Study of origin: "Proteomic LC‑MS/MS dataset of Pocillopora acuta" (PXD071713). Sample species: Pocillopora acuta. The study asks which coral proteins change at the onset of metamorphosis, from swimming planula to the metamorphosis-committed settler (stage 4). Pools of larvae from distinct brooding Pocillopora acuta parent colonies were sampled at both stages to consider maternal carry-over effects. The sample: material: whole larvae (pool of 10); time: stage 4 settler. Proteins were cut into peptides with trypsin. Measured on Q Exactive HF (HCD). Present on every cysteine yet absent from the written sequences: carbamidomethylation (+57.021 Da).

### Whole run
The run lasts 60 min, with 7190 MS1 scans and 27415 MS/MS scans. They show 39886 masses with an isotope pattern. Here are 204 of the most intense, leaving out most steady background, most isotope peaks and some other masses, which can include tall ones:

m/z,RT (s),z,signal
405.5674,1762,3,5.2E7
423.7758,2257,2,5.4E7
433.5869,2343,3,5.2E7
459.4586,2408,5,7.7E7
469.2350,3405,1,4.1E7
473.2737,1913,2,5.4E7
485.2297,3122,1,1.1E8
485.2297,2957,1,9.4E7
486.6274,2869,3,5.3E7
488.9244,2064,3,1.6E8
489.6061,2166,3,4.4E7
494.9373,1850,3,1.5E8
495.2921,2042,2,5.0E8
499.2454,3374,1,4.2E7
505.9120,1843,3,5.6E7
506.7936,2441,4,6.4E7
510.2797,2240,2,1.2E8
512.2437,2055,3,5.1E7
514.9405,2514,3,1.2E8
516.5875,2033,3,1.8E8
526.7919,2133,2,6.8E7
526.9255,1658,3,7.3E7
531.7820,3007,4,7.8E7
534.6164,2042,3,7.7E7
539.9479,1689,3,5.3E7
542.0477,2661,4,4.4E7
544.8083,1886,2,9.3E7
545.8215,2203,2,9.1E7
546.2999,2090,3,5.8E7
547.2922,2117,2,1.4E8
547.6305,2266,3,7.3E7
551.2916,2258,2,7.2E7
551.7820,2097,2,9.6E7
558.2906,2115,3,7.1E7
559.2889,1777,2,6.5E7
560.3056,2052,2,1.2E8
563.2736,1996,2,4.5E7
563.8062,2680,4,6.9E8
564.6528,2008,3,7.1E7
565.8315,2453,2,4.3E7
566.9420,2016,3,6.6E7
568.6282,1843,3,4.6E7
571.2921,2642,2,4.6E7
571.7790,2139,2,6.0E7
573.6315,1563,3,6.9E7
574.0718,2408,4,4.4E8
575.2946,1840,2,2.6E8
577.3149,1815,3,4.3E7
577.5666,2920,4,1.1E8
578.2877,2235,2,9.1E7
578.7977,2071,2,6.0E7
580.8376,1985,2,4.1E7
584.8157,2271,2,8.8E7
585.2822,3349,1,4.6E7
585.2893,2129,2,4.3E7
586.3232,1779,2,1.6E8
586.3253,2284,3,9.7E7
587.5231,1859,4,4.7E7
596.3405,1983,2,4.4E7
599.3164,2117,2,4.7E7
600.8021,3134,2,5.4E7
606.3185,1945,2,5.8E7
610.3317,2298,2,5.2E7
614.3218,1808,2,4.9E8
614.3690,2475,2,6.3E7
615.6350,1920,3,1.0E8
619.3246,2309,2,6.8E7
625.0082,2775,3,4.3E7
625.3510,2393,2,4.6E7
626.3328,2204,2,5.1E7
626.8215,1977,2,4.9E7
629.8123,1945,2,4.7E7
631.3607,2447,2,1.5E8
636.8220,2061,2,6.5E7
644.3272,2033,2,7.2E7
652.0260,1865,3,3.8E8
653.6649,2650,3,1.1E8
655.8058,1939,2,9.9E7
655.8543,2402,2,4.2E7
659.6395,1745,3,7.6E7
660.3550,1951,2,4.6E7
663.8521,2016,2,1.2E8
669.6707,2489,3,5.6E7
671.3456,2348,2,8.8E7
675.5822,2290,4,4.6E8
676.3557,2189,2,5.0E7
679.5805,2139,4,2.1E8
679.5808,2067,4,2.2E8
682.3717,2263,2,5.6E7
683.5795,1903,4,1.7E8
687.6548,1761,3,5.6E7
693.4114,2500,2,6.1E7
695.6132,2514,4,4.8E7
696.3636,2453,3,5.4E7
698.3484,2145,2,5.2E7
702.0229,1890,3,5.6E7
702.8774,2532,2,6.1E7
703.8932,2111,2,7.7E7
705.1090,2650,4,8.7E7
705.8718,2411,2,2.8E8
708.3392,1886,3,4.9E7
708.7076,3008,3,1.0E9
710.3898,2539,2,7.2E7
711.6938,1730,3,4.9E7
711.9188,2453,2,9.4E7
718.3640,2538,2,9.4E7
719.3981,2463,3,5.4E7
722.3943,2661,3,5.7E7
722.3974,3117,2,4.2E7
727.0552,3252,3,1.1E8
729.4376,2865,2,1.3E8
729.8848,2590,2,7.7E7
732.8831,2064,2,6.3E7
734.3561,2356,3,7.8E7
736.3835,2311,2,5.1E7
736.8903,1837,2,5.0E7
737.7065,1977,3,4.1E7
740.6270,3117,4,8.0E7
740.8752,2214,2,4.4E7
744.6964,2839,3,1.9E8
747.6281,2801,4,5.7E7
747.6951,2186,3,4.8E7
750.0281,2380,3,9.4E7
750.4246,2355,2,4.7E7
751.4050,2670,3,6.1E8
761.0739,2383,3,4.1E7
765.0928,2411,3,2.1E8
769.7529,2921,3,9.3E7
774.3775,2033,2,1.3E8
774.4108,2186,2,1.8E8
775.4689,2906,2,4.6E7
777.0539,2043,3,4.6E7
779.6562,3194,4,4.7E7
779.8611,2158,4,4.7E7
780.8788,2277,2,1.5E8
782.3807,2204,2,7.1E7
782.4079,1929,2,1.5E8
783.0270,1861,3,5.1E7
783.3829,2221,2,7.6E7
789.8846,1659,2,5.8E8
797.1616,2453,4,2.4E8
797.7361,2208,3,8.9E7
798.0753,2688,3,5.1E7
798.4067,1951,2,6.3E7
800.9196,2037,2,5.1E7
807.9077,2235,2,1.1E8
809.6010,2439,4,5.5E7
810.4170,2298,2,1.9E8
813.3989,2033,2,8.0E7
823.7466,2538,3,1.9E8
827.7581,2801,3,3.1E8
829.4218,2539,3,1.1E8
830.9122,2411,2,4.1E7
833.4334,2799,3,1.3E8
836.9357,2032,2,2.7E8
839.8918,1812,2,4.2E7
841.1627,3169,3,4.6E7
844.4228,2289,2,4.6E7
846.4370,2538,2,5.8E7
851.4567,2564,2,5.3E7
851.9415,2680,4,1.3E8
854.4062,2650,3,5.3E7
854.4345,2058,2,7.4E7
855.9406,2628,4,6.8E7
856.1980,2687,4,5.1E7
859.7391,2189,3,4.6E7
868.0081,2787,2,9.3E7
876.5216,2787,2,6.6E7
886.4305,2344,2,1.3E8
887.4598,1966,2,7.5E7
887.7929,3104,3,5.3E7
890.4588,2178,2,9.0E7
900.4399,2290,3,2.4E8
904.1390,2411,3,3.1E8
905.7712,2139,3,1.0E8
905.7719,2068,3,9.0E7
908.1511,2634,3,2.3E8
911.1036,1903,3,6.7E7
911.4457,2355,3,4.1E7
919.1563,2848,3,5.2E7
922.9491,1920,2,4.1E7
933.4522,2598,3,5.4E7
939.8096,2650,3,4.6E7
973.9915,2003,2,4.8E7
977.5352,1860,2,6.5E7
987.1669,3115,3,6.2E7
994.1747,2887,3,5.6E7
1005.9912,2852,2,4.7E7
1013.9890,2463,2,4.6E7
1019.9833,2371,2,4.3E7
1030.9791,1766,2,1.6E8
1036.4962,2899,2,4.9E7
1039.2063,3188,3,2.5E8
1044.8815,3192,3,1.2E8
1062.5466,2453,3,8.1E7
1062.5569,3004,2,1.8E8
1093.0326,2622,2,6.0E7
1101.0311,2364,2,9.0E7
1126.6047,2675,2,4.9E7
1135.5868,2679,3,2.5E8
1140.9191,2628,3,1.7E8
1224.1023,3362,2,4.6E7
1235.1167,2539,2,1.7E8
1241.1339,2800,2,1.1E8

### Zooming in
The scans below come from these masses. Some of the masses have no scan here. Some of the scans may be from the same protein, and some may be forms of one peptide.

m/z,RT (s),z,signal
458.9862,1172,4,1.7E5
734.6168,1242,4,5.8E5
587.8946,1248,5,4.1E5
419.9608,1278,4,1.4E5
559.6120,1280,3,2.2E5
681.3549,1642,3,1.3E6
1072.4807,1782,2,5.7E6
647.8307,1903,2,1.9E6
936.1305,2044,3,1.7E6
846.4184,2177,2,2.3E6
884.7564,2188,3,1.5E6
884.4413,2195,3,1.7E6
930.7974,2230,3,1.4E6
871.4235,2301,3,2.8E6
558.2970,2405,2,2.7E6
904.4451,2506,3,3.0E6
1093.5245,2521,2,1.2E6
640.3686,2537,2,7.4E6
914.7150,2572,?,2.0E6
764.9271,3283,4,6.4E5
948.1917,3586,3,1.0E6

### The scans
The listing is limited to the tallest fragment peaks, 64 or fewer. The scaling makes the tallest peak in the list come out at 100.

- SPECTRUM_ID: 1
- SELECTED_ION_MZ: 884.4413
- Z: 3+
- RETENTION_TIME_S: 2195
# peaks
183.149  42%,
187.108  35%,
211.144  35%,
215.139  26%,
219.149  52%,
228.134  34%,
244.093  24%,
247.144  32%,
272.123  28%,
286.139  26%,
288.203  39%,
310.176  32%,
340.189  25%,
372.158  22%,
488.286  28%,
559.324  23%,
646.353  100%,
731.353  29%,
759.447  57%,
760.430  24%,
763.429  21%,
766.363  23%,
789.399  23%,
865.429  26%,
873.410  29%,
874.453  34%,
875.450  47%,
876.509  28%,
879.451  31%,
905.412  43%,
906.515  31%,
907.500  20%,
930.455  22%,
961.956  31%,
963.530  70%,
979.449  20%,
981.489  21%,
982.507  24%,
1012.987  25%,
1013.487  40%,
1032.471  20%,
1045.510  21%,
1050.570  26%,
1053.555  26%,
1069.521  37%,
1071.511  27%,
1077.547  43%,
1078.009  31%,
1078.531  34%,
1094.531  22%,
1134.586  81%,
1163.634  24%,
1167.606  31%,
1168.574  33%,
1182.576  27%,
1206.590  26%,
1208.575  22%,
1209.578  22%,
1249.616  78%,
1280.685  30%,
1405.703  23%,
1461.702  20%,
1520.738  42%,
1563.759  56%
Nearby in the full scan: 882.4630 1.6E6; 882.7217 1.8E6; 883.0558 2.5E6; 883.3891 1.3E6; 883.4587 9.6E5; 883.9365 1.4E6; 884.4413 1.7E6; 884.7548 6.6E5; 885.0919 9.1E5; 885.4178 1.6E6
Assigned peaks: 310.176 = y2 +YK; 1071.511 = y9; 1208.575 = y10 +H; 1461.702 = y13 +GPV; 731.353 = y13^2+; 1012.987 = y18^2+; 1182.576 = y21^2+ +PLE; 286.139 = b3 +IGD; 1013.487 = y18^2+ isotope; 1209.578 = y10 isotope
Proposed peptides:
1. IGDPLEADTLYGPVHSEM[Oxidation]AVDIYK selected as M+2, probability 70%

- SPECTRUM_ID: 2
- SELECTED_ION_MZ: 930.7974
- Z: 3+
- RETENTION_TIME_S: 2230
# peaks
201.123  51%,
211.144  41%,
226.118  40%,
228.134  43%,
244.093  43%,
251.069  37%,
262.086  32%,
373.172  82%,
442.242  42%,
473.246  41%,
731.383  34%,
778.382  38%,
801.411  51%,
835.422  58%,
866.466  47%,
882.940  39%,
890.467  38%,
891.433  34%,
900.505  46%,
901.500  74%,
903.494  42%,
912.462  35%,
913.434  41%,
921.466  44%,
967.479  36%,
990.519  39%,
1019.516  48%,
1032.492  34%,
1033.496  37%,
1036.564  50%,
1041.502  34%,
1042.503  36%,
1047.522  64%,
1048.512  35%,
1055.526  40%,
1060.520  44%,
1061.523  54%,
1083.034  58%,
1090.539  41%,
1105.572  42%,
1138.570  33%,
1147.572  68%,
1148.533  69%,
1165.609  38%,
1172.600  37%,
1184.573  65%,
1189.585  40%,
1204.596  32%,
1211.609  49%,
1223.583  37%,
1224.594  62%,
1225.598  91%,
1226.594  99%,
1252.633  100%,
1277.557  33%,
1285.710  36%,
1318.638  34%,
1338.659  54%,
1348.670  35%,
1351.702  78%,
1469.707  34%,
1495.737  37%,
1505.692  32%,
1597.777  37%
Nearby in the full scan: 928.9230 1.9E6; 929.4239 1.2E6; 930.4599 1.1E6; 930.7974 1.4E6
Assigned peaks: 1211.609 = y10; 1348.670 = y11 +H; 801.411 = y14^2+ +GPV; 882.940 = y15^2+ +Y; 1047.522 = y18^2+ +DTL; 1083.034 = y19^2+ +A; 1147.572 = y20^2+ +E; 1252.633 = y22^2+ +PL; 835.422 = y22^3+; 1338.659 = y24^2+ +GD; 1048.512 = b20^2+; 1138.570 = y20-H2O^2+
Proposed peptides:
1. IGDPLEADTLYGPVHSEMAVDIYKR selected as M+1, probability 90%

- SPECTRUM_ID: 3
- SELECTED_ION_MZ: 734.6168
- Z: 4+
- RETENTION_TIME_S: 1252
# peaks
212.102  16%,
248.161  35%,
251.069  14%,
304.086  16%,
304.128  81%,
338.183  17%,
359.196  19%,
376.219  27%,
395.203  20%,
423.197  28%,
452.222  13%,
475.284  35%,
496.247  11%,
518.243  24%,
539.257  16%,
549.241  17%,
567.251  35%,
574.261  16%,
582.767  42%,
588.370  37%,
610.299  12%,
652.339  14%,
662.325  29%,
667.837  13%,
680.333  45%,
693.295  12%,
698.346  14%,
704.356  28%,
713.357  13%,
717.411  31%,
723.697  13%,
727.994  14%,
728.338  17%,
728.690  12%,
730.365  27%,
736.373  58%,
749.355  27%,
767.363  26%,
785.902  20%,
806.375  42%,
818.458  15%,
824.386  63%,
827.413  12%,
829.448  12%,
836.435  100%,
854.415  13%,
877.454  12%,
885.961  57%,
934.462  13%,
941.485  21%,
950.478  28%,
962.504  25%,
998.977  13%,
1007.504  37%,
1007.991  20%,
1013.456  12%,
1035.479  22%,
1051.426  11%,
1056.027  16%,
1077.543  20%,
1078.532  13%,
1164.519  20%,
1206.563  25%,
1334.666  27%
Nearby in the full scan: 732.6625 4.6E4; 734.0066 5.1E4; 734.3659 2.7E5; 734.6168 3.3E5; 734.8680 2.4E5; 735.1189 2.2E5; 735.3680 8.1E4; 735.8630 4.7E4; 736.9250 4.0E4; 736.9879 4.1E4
Assigned peaks: 248.161 = y2 +TK; 376.219 = y3 +Q; 475.284 = y4 +V; 588.370 = y5 +I; 717.411 = y6 +E; 818.458 = y7 +T; 962.504 = y9 +GS; 1077.543 = y10 +D; 1206.563 = y11 +E; 1334.666 = y12 +K; 667.837 = y12^2+; 736.373 = y13^2+ +H; 785.902 = y14^2+ +V; 836.435 = y15^2+ +T; 885.961 = y16^2+ +V; 950.478 = y17^2+ +E; 1007.504 = y18^2+ +N; 1056.027 = y19^2+ +P; 704.356 = y19^3+; 423.197 = b4; 212.102 = b4^2+; 567.251 = b6 +GS; 680.333 = b7 +I; 767.363 = b8 +S; 824.386 = b9 +G; 1035.479 = b11 +PN; 518.243 = b11^2+; 1164.519 = b12 +E; 582.767 = b12^2+; 359.196 = y3-NH3; 827.413 = y15-H2O^2+; 877.454 = y16-NH3^2+; 941.485 = y17-H2O^2+; 998.977 = y18-NH3^2+; 549.241 = b6-H2O; 662.325 = b7-H2O; 749.355 = b8-H2O; 806.375 = b9-H2O; 452.222 = b10-H2O^2+; 574.261 = b12-NH3^2+; 395.203 = a4; 539.257 = a6; 652.339 = a7; 338.183 = TVH internal
Proposed peptides:
1. IDGHGSISGPNEVTVHKEDGSTEIVQTK selected as M+1, probability 99%

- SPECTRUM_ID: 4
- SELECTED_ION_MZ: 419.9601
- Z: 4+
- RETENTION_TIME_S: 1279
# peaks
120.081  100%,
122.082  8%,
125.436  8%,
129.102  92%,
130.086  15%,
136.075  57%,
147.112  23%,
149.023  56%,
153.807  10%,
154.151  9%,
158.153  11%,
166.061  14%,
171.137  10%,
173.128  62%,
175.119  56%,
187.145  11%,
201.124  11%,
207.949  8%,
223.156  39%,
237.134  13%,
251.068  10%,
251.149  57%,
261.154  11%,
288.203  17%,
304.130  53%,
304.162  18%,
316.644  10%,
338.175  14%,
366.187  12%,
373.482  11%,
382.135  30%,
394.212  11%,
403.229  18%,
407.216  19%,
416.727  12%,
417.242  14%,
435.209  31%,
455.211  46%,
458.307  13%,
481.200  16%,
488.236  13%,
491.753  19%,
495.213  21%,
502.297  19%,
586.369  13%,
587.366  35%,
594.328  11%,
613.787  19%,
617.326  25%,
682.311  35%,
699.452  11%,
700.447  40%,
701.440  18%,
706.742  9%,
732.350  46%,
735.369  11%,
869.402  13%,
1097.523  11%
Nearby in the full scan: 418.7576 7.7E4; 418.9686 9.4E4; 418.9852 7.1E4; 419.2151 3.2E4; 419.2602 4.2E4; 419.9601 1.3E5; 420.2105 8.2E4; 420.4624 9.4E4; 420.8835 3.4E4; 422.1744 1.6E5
Assigned peaks: 175.119 = y1 +R; 304.162 = y2 +E; 403.229 = y3 +V; 502.297 = y4 +V; 617.326 = y5 +D; 732.350 = y6 +D; 869.402 = y7 +H; 435.209 = y7^2+; 491.753 = y8^2+ +I; 1097.523 = y9 +D; 613.787 = y10^2+ +E; 682.311 = y11^2+ +H; 455.211 = y11^3+; 488.236 = y12^3+ +V; 187.145 = a2; 382.135 = HED internal
Proposed peptides:
1. LTVHEDIHDDVVER, probability 99%

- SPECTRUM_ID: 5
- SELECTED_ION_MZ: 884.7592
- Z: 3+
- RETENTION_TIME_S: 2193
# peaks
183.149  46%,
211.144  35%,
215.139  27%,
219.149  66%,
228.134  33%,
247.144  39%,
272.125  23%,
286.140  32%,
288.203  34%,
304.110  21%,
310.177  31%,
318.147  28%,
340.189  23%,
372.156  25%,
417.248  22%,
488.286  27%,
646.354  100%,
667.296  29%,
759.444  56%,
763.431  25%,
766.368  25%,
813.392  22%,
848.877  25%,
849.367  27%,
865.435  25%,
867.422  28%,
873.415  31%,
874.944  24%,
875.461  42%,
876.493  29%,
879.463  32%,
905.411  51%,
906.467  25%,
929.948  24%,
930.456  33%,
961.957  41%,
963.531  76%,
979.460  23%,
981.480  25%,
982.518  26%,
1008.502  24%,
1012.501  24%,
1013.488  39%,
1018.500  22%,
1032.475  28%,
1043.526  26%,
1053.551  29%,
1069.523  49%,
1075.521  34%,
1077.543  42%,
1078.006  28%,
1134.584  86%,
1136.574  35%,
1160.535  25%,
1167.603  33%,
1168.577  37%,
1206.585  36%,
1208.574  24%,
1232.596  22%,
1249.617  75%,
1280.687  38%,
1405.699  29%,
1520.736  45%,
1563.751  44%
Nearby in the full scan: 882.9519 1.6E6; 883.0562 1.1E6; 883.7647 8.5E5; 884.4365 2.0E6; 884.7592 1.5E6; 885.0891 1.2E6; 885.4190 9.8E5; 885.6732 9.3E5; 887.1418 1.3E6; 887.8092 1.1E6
Assigned peaks: 310.177 = y2 +YK; 1208.574 = y10; 286.140 = b3 +IGD
Proposed peptides:
1. IGDPLEADTLYGPVHSEM[Oxidation]AVDIYK selected as M+3, probability 35%

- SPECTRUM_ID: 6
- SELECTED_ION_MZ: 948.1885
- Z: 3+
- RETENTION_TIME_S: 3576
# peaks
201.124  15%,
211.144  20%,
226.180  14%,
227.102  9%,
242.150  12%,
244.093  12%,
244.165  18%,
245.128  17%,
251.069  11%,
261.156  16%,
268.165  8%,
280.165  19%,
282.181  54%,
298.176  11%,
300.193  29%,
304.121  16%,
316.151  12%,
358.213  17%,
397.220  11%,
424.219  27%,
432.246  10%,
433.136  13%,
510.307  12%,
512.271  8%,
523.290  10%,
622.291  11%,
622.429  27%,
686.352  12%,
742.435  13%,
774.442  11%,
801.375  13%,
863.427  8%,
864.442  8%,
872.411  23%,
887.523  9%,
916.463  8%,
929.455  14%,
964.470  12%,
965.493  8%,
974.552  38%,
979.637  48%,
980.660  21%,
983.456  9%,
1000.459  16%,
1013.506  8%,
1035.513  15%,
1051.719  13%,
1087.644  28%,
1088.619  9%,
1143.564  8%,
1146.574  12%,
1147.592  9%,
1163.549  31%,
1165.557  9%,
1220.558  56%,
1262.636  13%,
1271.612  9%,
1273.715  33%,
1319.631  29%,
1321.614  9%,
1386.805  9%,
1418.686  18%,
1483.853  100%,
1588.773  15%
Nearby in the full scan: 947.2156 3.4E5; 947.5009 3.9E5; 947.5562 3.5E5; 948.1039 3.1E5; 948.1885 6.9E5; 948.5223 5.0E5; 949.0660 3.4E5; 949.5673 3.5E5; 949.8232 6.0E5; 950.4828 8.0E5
Assigned peaks: 261.156 = y3 +GGK; 424.219 = y4 +Y; 523.290 = y5 +V; 686.352 = y6 +Y; 801.375 = y7 +D; 872.411 = y8 +A; 1000.459 = y9 +Q; 1163.549 = y10 +Y; 1220.558 = y11 +G; 1319.631 = y12 +V; 1418.686 = y13 +V; 622.429 = b6; 979.637 = b9 +PFL; 983.456 = y9-NH3; 280.165 = b3-NH3; 268.165 = PAV internal; 298.176 = PLS internal; 358.213 = IPF internal
Proposed peptides:
1. KPAVLIPFLPLSFVVGYQADYVYGGK selected as M+1, probability 99%

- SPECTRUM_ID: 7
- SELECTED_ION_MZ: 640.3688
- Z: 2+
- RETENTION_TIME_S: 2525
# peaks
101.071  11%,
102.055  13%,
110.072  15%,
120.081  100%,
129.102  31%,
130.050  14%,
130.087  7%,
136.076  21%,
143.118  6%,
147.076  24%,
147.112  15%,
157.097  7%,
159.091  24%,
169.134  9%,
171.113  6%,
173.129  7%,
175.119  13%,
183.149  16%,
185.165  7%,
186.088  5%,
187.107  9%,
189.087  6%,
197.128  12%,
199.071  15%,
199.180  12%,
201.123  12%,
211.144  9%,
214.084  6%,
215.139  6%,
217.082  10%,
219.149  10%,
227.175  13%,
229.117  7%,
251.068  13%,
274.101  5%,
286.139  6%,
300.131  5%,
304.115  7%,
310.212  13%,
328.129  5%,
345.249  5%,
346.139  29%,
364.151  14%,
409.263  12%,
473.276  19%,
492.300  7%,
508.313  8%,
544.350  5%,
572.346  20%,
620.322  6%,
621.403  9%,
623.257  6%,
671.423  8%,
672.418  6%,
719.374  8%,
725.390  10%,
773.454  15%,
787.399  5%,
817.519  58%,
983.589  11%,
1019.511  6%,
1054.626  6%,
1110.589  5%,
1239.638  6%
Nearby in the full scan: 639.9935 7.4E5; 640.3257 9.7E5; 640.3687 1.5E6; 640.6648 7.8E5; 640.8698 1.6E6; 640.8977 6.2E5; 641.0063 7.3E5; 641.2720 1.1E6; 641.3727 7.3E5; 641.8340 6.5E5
Assigned peaks: 147.112 = y1 +K; 345.249 = y3 +VV; 508.313 = y4 +Y; 621.403 = y5 +L; 817.519 = y7 +PV; 409.263 = y7^2+; 217.082 = b2 +ES; 364.151 = b3 +F; 129.102 = y1-H2O; 130.087 = y1-NH3; 199.071 = b2-H2O; 346.139 = b3-H2O; 102.055 = a1; 189.087 = a2; 310.212 = PVL internal; 473.276 = PVLY internal; 572.346 = PVLYV internal; 120.081 = immonium F; 136.076 = immonium Y
Proposed peptides:
1. ESFVPVLYVVK, probability 99%

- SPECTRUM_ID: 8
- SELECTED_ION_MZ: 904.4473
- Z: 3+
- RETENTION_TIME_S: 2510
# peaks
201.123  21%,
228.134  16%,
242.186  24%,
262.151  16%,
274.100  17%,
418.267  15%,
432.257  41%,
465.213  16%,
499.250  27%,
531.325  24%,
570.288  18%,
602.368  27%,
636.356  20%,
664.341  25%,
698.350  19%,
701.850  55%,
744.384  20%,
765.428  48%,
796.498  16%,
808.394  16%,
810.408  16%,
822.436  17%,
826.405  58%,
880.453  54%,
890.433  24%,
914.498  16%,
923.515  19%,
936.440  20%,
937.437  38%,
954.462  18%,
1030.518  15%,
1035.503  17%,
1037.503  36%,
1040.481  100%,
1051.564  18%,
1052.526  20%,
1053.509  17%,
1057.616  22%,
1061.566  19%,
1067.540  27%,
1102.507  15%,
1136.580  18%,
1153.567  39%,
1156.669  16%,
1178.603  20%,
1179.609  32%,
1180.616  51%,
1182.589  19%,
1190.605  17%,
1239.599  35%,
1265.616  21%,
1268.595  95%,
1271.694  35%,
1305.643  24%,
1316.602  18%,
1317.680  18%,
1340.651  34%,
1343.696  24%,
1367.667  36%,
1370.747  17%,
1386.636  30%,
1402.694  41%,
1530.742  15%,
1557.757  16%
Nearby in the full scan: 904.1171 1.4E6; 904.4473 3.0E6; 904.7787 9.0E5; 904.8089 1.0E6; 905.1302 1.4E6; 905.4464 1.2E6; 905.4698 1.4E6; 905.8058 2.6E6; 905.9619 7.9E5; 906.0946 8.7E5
Assigned peaks: 262.151 = y2 +SR; 432.257 = y4 +GL; 531.325 = y5 +V; 602.368 = y6 +A; 765.428 = y7 +Y; 880.453 = y8 +D; 1040.481 = y9 +C; 1153.567 = y10 +I; 1268.595 = y11 +D; 1367.667 = y12 +V; 1530.742 = y13 +Y; 242.186 = b2 +IK; 923.515 = b9; 1051.564 = b10 +Q; 1180.616 = b11 +E; 1343.696 = b12 +Y; 1557.757 = b14 +VD; 228.134 = GIG internal
Proposed peptides:
1. IKPEGIGEVQEYVDICDYAVGLSR selected as M+1, probability 99%

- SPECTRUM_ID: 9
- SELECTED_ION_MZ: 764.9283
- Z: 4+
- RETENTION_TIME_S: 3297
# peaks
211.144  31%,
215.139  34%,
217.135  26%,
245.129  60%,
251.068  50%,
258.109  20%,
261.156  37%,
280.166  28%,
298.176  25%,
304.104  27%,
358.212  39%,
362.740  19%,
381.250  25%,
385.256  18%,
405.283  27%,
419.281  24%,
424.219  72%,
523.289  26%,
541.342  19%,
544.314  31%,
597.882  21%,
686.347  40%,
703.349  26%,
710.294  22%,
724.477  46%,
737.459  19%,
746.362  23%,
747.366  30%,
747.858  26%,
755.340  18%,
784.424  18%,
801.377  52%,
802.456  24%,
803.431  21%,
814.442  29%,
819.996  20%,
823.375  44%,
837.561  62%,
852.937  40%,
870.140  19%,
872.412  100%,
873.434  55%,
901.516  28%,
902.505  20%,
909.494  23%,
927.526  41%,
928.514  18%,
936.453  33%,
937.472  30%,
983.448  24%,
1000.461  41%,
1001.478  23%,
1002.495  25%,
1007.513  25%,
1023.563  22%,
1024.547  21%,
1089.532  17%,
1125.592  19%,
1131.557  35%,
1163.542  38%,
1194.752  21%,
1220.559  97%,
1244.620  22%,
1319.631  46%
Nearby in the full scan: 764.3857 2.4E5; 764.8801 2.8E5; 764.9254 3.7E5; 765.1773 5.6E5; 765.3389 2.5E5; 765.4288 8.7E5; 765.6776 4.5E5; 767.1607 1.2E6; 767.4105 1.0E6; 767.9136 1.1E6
Assigned peaks: 261.156 = y3 +GGK; 424.219 = y4 +Y; 523.289 = y5 +V; 686.347 = y6 +Y; 801.377 = y7 +D; 872.412 = y8 +A; 1000.461 = y9 +Q; 1163.542 = y10 +Y; 1220.559 = y11 +G; 1319.631 = y12 +V; 724.477 = b7; 362.740 = b7^2+; 837.561 = b8 +I; 419.281 = b8^2+; 541.342 = b10^2+ +PF; 1194.752 = b11 +L; 597.882 = b11^2+; 819.996 = b15^2+; 983.448 = y9-NH3; 737.459 = b14-H2O^2+; 280.166 = PLS-H2O internal; 298.176 = PLS internal; 358.212 = IPF internal; 381.250 = PAVL internal; 544.314 = PLSFV internal
Proposed peptides:
1. SKKPAVLIPFLPLSFVVGYQADYVYGGK, probability 99%

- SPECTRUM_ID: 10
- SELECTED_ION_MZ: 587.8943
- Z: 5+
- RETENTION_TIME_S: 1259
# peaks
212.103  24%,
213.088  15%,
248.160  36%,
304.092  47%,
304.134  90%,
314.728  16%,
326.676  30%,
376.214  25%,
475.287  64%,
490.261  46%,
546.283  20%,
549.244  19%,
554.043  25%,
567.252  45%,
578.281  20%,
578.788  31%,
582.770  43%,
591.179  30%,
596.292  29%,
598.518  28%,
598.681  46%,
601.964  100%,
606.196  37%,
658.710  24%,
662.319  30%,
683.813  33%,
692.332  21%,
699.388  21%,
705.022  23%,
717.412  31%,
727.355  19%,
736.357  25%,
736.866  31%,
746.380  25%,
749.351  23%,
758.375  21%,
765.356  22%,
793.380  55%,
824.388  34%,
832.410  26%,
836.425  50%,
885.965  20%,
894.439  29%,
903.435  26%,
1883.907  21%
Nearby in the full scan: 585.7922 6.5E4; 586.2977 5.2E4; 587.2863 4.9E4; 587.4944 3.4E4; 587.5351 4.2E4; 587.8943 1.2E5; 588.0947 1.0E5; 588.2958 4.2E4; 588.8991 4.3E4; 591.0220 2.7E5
Assigned peaks: 248.160 = y2 +TK; 376.214 = y3 +Q; 475.287 = y4 +V; 717.412 = y6 +EI; 836.425 = y15^2+; 885.965 = y16^2+ +V; 212.103 = b4^2+; 567.252 = b6 +GS; 824.388 = b9 +ISG; 582.770 = b12^2+ +PNE; 549.244 = b6-H2O; 662.319 = b7-H2O; 749.351 = b8-H2O; 903.435 = b10-H2O
Proposed peptides:
1. IDGHGSISGPNEVTVHKEDGSTEIVQTK selected as M+1, probability 90%

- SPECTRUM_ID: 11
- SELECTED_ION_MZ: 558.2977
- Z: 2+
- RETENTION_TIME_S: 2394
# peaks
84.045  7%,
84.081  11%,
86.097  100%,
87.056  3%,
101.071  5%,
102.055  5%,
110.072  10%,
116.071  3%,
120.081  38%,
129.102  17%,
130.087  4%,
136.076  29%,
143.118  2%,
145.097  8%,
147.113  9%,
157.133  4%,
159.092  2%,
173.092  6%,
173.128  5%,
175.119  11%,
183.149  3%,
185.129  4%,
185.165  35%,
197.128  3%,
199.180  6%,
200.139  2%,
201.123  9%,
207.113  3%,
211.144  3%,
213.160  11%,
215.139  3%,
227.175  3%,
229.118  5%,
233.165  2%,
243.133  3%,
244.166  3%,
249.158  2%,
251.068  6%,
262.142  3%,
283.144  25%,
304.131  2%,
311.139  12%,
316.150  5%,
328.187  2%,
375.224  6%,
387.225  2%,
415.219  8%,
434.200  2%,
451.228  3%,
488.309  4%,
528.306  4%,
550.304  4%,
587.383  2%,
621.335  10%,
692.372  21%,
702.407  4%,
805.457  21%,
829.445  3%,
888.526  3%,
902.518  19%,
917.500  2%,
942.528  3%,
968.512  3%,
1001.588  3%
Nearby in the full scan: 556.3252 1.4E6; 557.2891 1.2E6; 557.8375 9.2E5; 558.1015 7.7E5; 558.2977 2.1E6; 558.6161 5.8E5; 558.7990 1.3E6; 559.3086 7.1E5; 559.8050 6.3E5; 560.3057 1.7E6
Assigned peaks: 175.119 = y1 +R; 451.228 = y3 +FE; 550.304 = y4 +V; 621.335 = y5 +A; 692.372 = y6 +A; 805.457 = y7 +I; 968.512 = y8 +Y; 311.139 = b2 +FY; 434.200 = y3-NH3; 283.144 = a2; 157.133 = IA-CO internal; 185.129 = IA internal; 84.045 = immonium E-H2O; 86.097 = immonium L/I; 102.055 = immonium E; 120.081 = immonium F; 136.076 = immonium Y
Proposed peptides:
1. FYIAAVFER, probability 99%

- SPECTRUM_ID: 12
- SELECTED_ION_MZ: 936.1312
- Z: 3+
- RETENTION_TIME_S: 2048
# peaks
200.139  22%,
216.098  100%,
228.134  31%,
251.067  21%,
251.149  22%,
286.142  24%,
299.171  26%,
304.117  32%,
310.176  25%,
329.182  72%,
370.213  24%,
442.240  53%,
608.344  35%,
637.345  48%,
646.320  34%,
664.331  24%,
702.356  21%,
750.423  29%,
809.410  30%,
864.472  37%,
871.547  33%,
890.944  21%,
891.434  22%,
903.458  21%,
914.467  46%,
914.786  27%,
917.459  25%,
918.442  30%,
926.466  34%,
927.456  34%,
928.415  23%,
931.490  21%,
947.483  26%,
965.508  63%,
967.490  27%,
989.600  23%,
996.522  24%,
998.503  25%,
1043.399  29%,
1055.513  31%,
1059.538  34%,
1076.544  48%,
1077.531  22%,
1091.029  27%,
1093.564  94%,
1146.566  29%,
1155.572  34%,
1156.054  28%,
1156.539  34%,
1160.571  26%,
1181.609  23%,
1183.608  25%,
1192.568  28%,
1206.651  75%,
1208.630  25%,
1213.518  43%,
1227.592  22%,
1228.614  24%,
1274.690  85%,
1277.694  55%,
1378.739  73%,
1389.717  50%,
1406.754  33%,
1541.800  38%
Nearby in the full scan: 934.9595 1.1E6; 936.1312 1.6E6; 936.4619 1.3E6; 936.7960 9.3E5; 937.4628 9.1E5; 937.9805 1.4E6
Assigned peaks: 1227.592 = y10; 809.410 = y14^2+; 890.944 = y15^2+ +Y; 947.483 = y16^2+ +L; 1055.513 = y18^2+ +DT; 1091.029 = y19^2+ +A; 1155.572 = y20^2+ +E; 286.142 = b3 +IGD; 1146.566 = y20-H2O^2+; 914.467 = precursor-CH4SO^3+
Proposed peptides:
1. IGDPLEADTLYGPVHSEM[Oxidation]AVDIYKR selected as M+1, probability 90%

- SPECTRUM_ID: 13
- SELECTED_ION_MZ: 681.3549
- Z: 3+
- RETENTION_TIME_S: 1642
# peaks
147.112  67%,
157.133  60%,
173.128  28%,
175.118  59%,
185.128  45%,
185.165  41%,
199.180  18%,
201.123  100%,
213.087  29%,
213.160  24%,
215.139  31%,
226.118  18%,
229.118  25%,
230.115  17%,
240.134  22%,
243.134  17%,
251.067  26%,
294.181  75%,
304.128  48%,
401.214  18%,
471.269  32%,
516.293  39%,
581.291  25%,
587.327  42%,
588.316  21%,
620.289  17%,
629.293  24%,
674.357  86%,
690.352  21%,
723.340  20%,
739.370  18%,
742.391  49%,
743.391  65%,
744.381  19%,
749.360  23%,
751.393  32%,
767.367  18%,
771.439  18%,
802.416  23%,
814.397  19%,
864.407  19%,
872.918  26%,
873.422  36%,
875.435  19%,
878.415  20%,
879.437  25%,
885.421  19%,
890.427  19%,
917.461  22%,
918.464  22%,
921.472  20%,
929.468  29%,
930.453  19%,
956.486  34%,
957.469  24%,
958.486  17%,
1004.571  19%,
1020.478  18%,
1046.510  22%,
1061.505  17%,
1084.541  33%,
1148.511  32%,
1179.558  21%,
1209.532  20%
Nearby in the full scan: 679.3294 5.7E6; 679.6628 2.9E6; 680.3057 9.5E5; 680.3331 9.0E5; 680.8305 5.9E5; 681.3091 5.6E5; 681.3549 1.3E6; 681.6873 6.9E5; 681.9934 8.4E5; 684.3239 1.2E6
Assigned peaks: 147.112 = y1 +K; 294.181 = y2 +F; 581.291 = y5 +TAD; 751.393 = y7 +AV; 1179.558 = y10 +YHQ; 872.918 = y15^2+; 929.468 = y16^2+ +L; 185.128 = b2 +AL; 864.407 = y15-NH3^2+; 157.133 = a2; 873.422 = y15^2+ isotope
Proposed peptides:
1. ALLNNSHLYHQAVTADFK, probability 90%

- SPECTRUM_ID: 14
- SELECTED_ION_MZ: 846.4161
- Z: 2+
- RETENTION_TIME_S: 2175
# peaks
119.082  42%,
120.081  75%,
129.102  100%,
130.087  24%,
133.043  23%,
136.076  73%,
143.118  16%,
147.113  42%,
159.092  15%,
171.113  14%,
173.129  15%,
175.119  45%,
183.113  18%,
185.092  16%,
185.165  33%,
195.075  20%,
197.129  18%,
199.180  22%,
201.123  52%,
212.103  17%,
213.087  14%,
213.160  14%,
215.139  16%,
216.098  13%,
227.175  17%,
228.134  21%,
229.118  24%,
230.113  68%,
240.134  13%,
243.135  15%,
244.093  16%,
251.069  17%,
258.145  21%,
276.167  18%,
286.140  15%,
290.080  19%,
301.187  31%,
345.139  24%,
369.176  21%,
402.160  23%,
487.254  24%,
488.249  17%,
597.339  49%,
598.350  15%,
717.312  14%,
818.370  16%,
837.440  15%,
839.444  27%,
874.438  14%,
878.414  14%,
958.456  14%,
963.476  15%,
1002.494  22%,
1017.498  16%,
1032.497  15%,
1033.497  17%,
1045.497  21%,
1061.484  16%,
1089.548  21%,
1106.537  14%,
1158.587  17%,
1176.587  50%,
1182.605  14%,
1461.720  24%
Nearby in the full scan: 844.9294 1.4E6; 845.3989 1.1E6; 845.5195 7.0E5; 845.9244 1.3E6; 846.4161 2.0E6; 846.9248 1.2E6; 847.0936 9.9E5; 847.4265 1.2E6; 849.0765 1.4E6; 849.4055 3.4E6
Assigned peaks: 597.339 = y6; 1089.548 = y10; 1176.587 = y11 +S; 1461.720 = y14 +DGI; 230.113 = b2 +TQ; 345.139 = b3 +D; 402.160 = b4 +G; 227.175 = y2-H2O; 1158.587 = y11-H2O; 212.103 = b2-H2O; 213.087 = b2-NH3; 216.098 = TGG internal; 228.134 = GGL internal; 240.134 = GIS-H2O internal; 258.145 = GIS internal; 286.140 = DGI internal; 136.076 = immonium Y
Proposed peptides:
1. TQDGISSYEIHTGGLL selected as M+1, probability 90%

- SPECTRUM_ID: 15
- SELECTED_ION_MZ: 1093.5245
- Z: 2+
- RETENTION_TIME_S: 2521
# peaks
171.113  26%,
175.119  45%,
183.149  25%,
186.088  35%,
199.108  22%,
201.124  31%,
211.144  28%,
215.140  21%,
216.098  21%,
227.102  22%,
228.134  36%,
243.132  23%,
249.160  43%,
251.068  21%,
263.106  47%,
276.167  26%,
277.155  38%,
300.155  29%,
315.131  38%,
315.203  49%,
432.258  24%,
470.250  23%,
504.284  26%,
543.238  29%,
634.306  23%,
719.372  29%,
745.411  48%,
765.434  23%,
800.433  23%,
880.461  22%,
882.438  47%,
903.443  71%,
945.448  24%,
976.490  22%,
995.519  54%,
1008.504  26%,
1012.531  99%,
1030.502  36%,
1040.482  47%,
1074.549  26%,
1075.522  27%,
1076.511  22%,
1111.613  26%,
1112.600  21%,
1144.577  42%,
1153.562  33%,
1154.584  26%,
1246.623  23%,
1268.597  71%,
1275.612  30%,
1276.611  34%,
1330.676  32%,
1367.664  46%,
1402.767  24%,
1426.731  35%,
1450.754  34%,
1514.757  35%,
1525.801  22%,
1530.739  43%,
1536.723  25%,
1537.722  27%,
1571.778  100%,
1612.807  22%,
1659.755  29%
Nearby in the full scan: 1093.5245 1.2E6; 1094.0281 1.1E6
Assigned peaks: 175.119 = y1 +R; 432.258 = y4 +GLS; 765.434 = y7 +YAV; 880.461 = y8 +D; 1040.482 = y9 +C; 1153.562 = y10 +I; 1268.597 = y11 +D; 1367.664 = y12 +V; 1530.739 = y13 +Y; 1659.755 = y14 +E; 171.113 = b2 +IG; 300.155 = b3 +E; 228.134 = AVG internal
Proposed peptides:
1. IGEVQEYVDICDYAVGLSR, probability 99%

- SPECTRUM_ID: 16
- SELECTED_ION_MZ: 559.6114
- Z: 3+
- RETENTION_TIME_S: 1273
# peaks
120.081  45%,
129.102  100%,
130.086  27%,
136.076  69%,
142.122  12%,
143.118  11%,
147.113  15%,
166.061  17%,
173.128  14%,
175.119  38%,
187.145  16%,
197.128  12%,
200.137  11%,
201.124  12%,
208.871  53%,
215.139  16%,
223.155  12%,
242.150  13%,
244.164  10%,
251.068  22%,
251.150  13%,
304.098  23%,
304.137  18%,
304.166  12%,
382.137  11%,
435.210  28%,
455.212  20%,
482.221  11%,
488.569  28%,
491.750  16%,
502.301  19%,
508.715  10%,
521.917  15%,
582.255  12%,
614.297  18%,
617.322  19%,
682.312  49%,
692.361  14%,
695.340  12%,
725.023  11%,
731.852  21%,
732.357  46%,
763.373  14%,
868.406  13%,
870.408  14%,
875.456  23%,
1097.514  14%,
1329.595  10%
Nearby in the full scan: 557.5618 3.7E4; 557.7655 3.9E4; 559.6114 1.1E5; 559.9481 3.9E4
The same neutral mass as scan 4, at another charge and at about the same time. The peaks in common include that scan's y4, y5, y6, y7^2+, y8^2+, y9, y11^2+ and y11^3+.
Assigned peaks: 175.119 = y1 +R; 304.166 = y2 +E; 502.301 = y4 +VV; 617.322 = y5 +D; 732.357 = y6 +D; 435.210 = y7^2+ +H; 491.750 = y8^2+ +I; 1097.514 = y9 +D; 682.312 = y11^2+ +HE; 455.212 = y11^3+; 731.852 = y12^2+ +V; 521.917 = y13^3+ +T; 215.139 = b2 +LT; 695.340 = b6; 197.128 = b2-H2O; 187.145 = a2; 382.137 = HED internal
Proposed peptides:
1. LTVHEDIHDDVVER, probability 99%

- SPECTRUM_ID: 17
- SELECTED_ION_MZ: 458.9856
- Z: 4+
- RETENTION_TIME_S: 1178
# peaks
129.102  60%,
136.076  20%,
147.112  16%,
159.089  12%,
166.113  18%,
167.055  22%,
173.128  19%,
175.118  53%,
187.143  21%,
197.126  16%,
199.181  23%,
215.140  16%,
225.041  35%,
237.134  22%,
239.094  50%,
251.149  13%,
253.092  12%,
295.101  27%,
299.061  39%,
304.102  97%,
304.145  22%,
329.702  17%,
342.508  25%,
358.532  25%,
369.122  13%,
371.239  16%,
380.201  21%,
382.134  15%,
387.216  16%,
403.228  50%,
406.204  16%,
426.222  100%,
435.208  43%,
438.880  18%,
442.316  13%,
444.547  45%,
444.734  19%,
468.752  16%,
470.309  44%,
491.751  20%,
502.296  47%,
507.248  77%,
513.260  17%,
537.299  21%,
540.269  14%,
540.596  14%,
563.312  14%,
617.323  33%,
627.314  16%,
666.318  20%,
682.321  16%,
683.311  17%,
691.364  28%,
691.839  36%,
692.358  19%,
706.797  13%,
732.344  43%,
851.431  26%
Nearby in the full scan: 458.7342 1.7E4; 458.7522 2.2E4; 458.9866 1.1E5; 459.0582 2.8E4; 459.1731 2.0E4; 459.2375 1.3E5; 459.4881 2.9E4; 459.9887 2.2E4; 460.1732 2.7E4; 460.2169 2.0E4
Relative to scan 16, this peptide measures about 156.10 Da heavier. Shared peaks include that scan's y1, y4, y5, y6, y7^2+, y8^2+ and y11^2+. Shifted by that mass: scan 16's b2 to 371.239 (b3 here), b6 to 851.431 (b7 here).
Assigned peaks: 175.118 = y1 +R; 403.228 = y3 +VE; 502.296 = y4 +V; 617.323 = y5 +D; 732.344 = y6 +D; 435.208 = y7^2+ +H; 491.751 = y8^2+ +I; 682.321 = y11^2+ +HED; 371.239 = b3 +RLT; 470.309 = b4 +V; 851.431 = b7 +HED; 426.222 = b7^2+; 406.204 = b10^3+ +IHD; 666.318 = b11^2+ +D; 444.547 = b11^3+; 382.134 = HED internal
Proposed peptides:
1. RLTVHEDIHDDVVER, probability 99%

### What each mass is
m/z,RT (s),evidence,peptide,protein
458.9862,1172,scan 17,RLTVHEDIHDDVVER,aldehyde dehydrogenase (NAD(+)) (A0A3M6TN89)
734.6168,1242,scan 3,IDGHGSISGPNEVTVHKEDGSTEIVQTK selected as M+1,Dihydrolipoyl dehydrogenase (A0A3M6T6I4)
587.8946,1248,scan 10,IDGHGSISGPNEVTVHKEDGSTEIVQTK selected as M+1,Dihydrolipoyl dehydrogenase (A0A3M6T6I4)
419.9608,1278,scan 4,LTVHEDIHDDVVER,aldehyde dehydrogenase (NAD(+)) (A0A3M6TN89)
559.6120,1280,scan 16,LTVHEDIHDDVVER,aldehyde dehydrogenase (NAD(+)) (A0A3M6TN89)
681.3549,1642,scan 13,ALLNNSHLYHQAVTADFK,Dihydrolipoyl dehydrogenase (A0A3M6T6I4)
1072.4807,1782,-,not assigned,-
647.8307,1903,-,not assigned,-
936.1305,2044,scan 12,IGDPLEADTLYGPVHSEM[Oxidation]AVDIYKR selected as M+1,aldehyde dehydrogenase (NAD(+)) (A0A3M6TN89)
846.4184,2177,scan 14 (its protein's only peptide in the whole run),TQDGISSYEIHTGGLL selected as M+1,Dihydropteridine reductase (A0A3M6TIN6) (rests on one peptide)
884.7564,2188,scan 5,IGDPLEADTLYGPVHSEM[Oxidation]AVDIYK selected as M+3 (only a guess),"aldehyde dehydrogenase (NAD(+)) (A0A3M6TN89), if the peptide is right"
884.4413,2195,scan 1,IGDPLEADTLYGPVHSEM[Oxidation]AVDIYK selected as M+2 (uncertain),"aldehyde dehydrogenase (NAD(+)) (A0A3M6TN89), if the peptide is right"
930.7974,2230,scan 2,IGDPLEADTLYGPVHSEMAVDIYKR selected as M+1,aldehyde dehydrogenase (NAD(+)) (A0A3M6TN89)
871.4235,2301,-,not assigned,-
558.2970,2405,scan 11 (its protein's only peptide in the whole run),FYIAAVFER,Protein-tyrosine-phosphatase (A0A3M6TTN1) (rests on one peptide)
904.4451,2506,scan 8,IKPEGIGEVQEYVDICDYAVGLSR selected as M+1,aldehyde dehydrogenase (NAD(+)) (A0A3M6TN89)
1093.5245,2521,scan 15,IGEVQEYVDICDYAVGLSR,aldehyde dehydrogenase (NAD(+)) (A0A3M6TN89)
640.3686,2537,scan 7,ESFVPVLYVVK,aldehyde dehydrogenase (NAD(+)) (A0A3M6TN89)
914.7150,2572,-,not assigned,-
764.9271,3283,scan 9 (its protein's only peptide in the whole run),SKKPAVLIPFLPLSFVVGYQADYVYGGK,Plasminogen receptor (KT) (A0A3M6TJI2) (rests on one peptide)
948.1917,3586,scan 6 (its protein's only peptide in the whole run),KPAVLIPFLPLSFVVGYQADYVYGGK selected as M+1,Plasminogen receptor (KT) (A0A3M6TJI2) (rests on one peptide)

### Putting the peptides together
- Scans 2, 4, 7, 8, 12, 15, 16 and 17: 6 peptides of aldehyde dehydrogenase (NAD(+)) (pdam_00021400, A0A3M6TN89, Pocillopora damicornis). These scans cover residues 120-143, 301-315, 325-349 and 393-403 of its 505 residues. Scans 1 and 5 may belong here too.
- Scans 3, 10 and 13: 2 peptides of Dihydrolipoyl dehydrogenase (pdam_00005065, A0A3M6T6I4, Pocillopora damicornis). These scans cover residues 91-108 and 151-178 of its 578 residues.
- Scans 6 and 9: 2 peptides of Plasminogen receptor (KT) (pdam_00012267, A0A3M6TJI2, Pocillopora damicornis). These scans cover residues 79-106 of its 149 residues.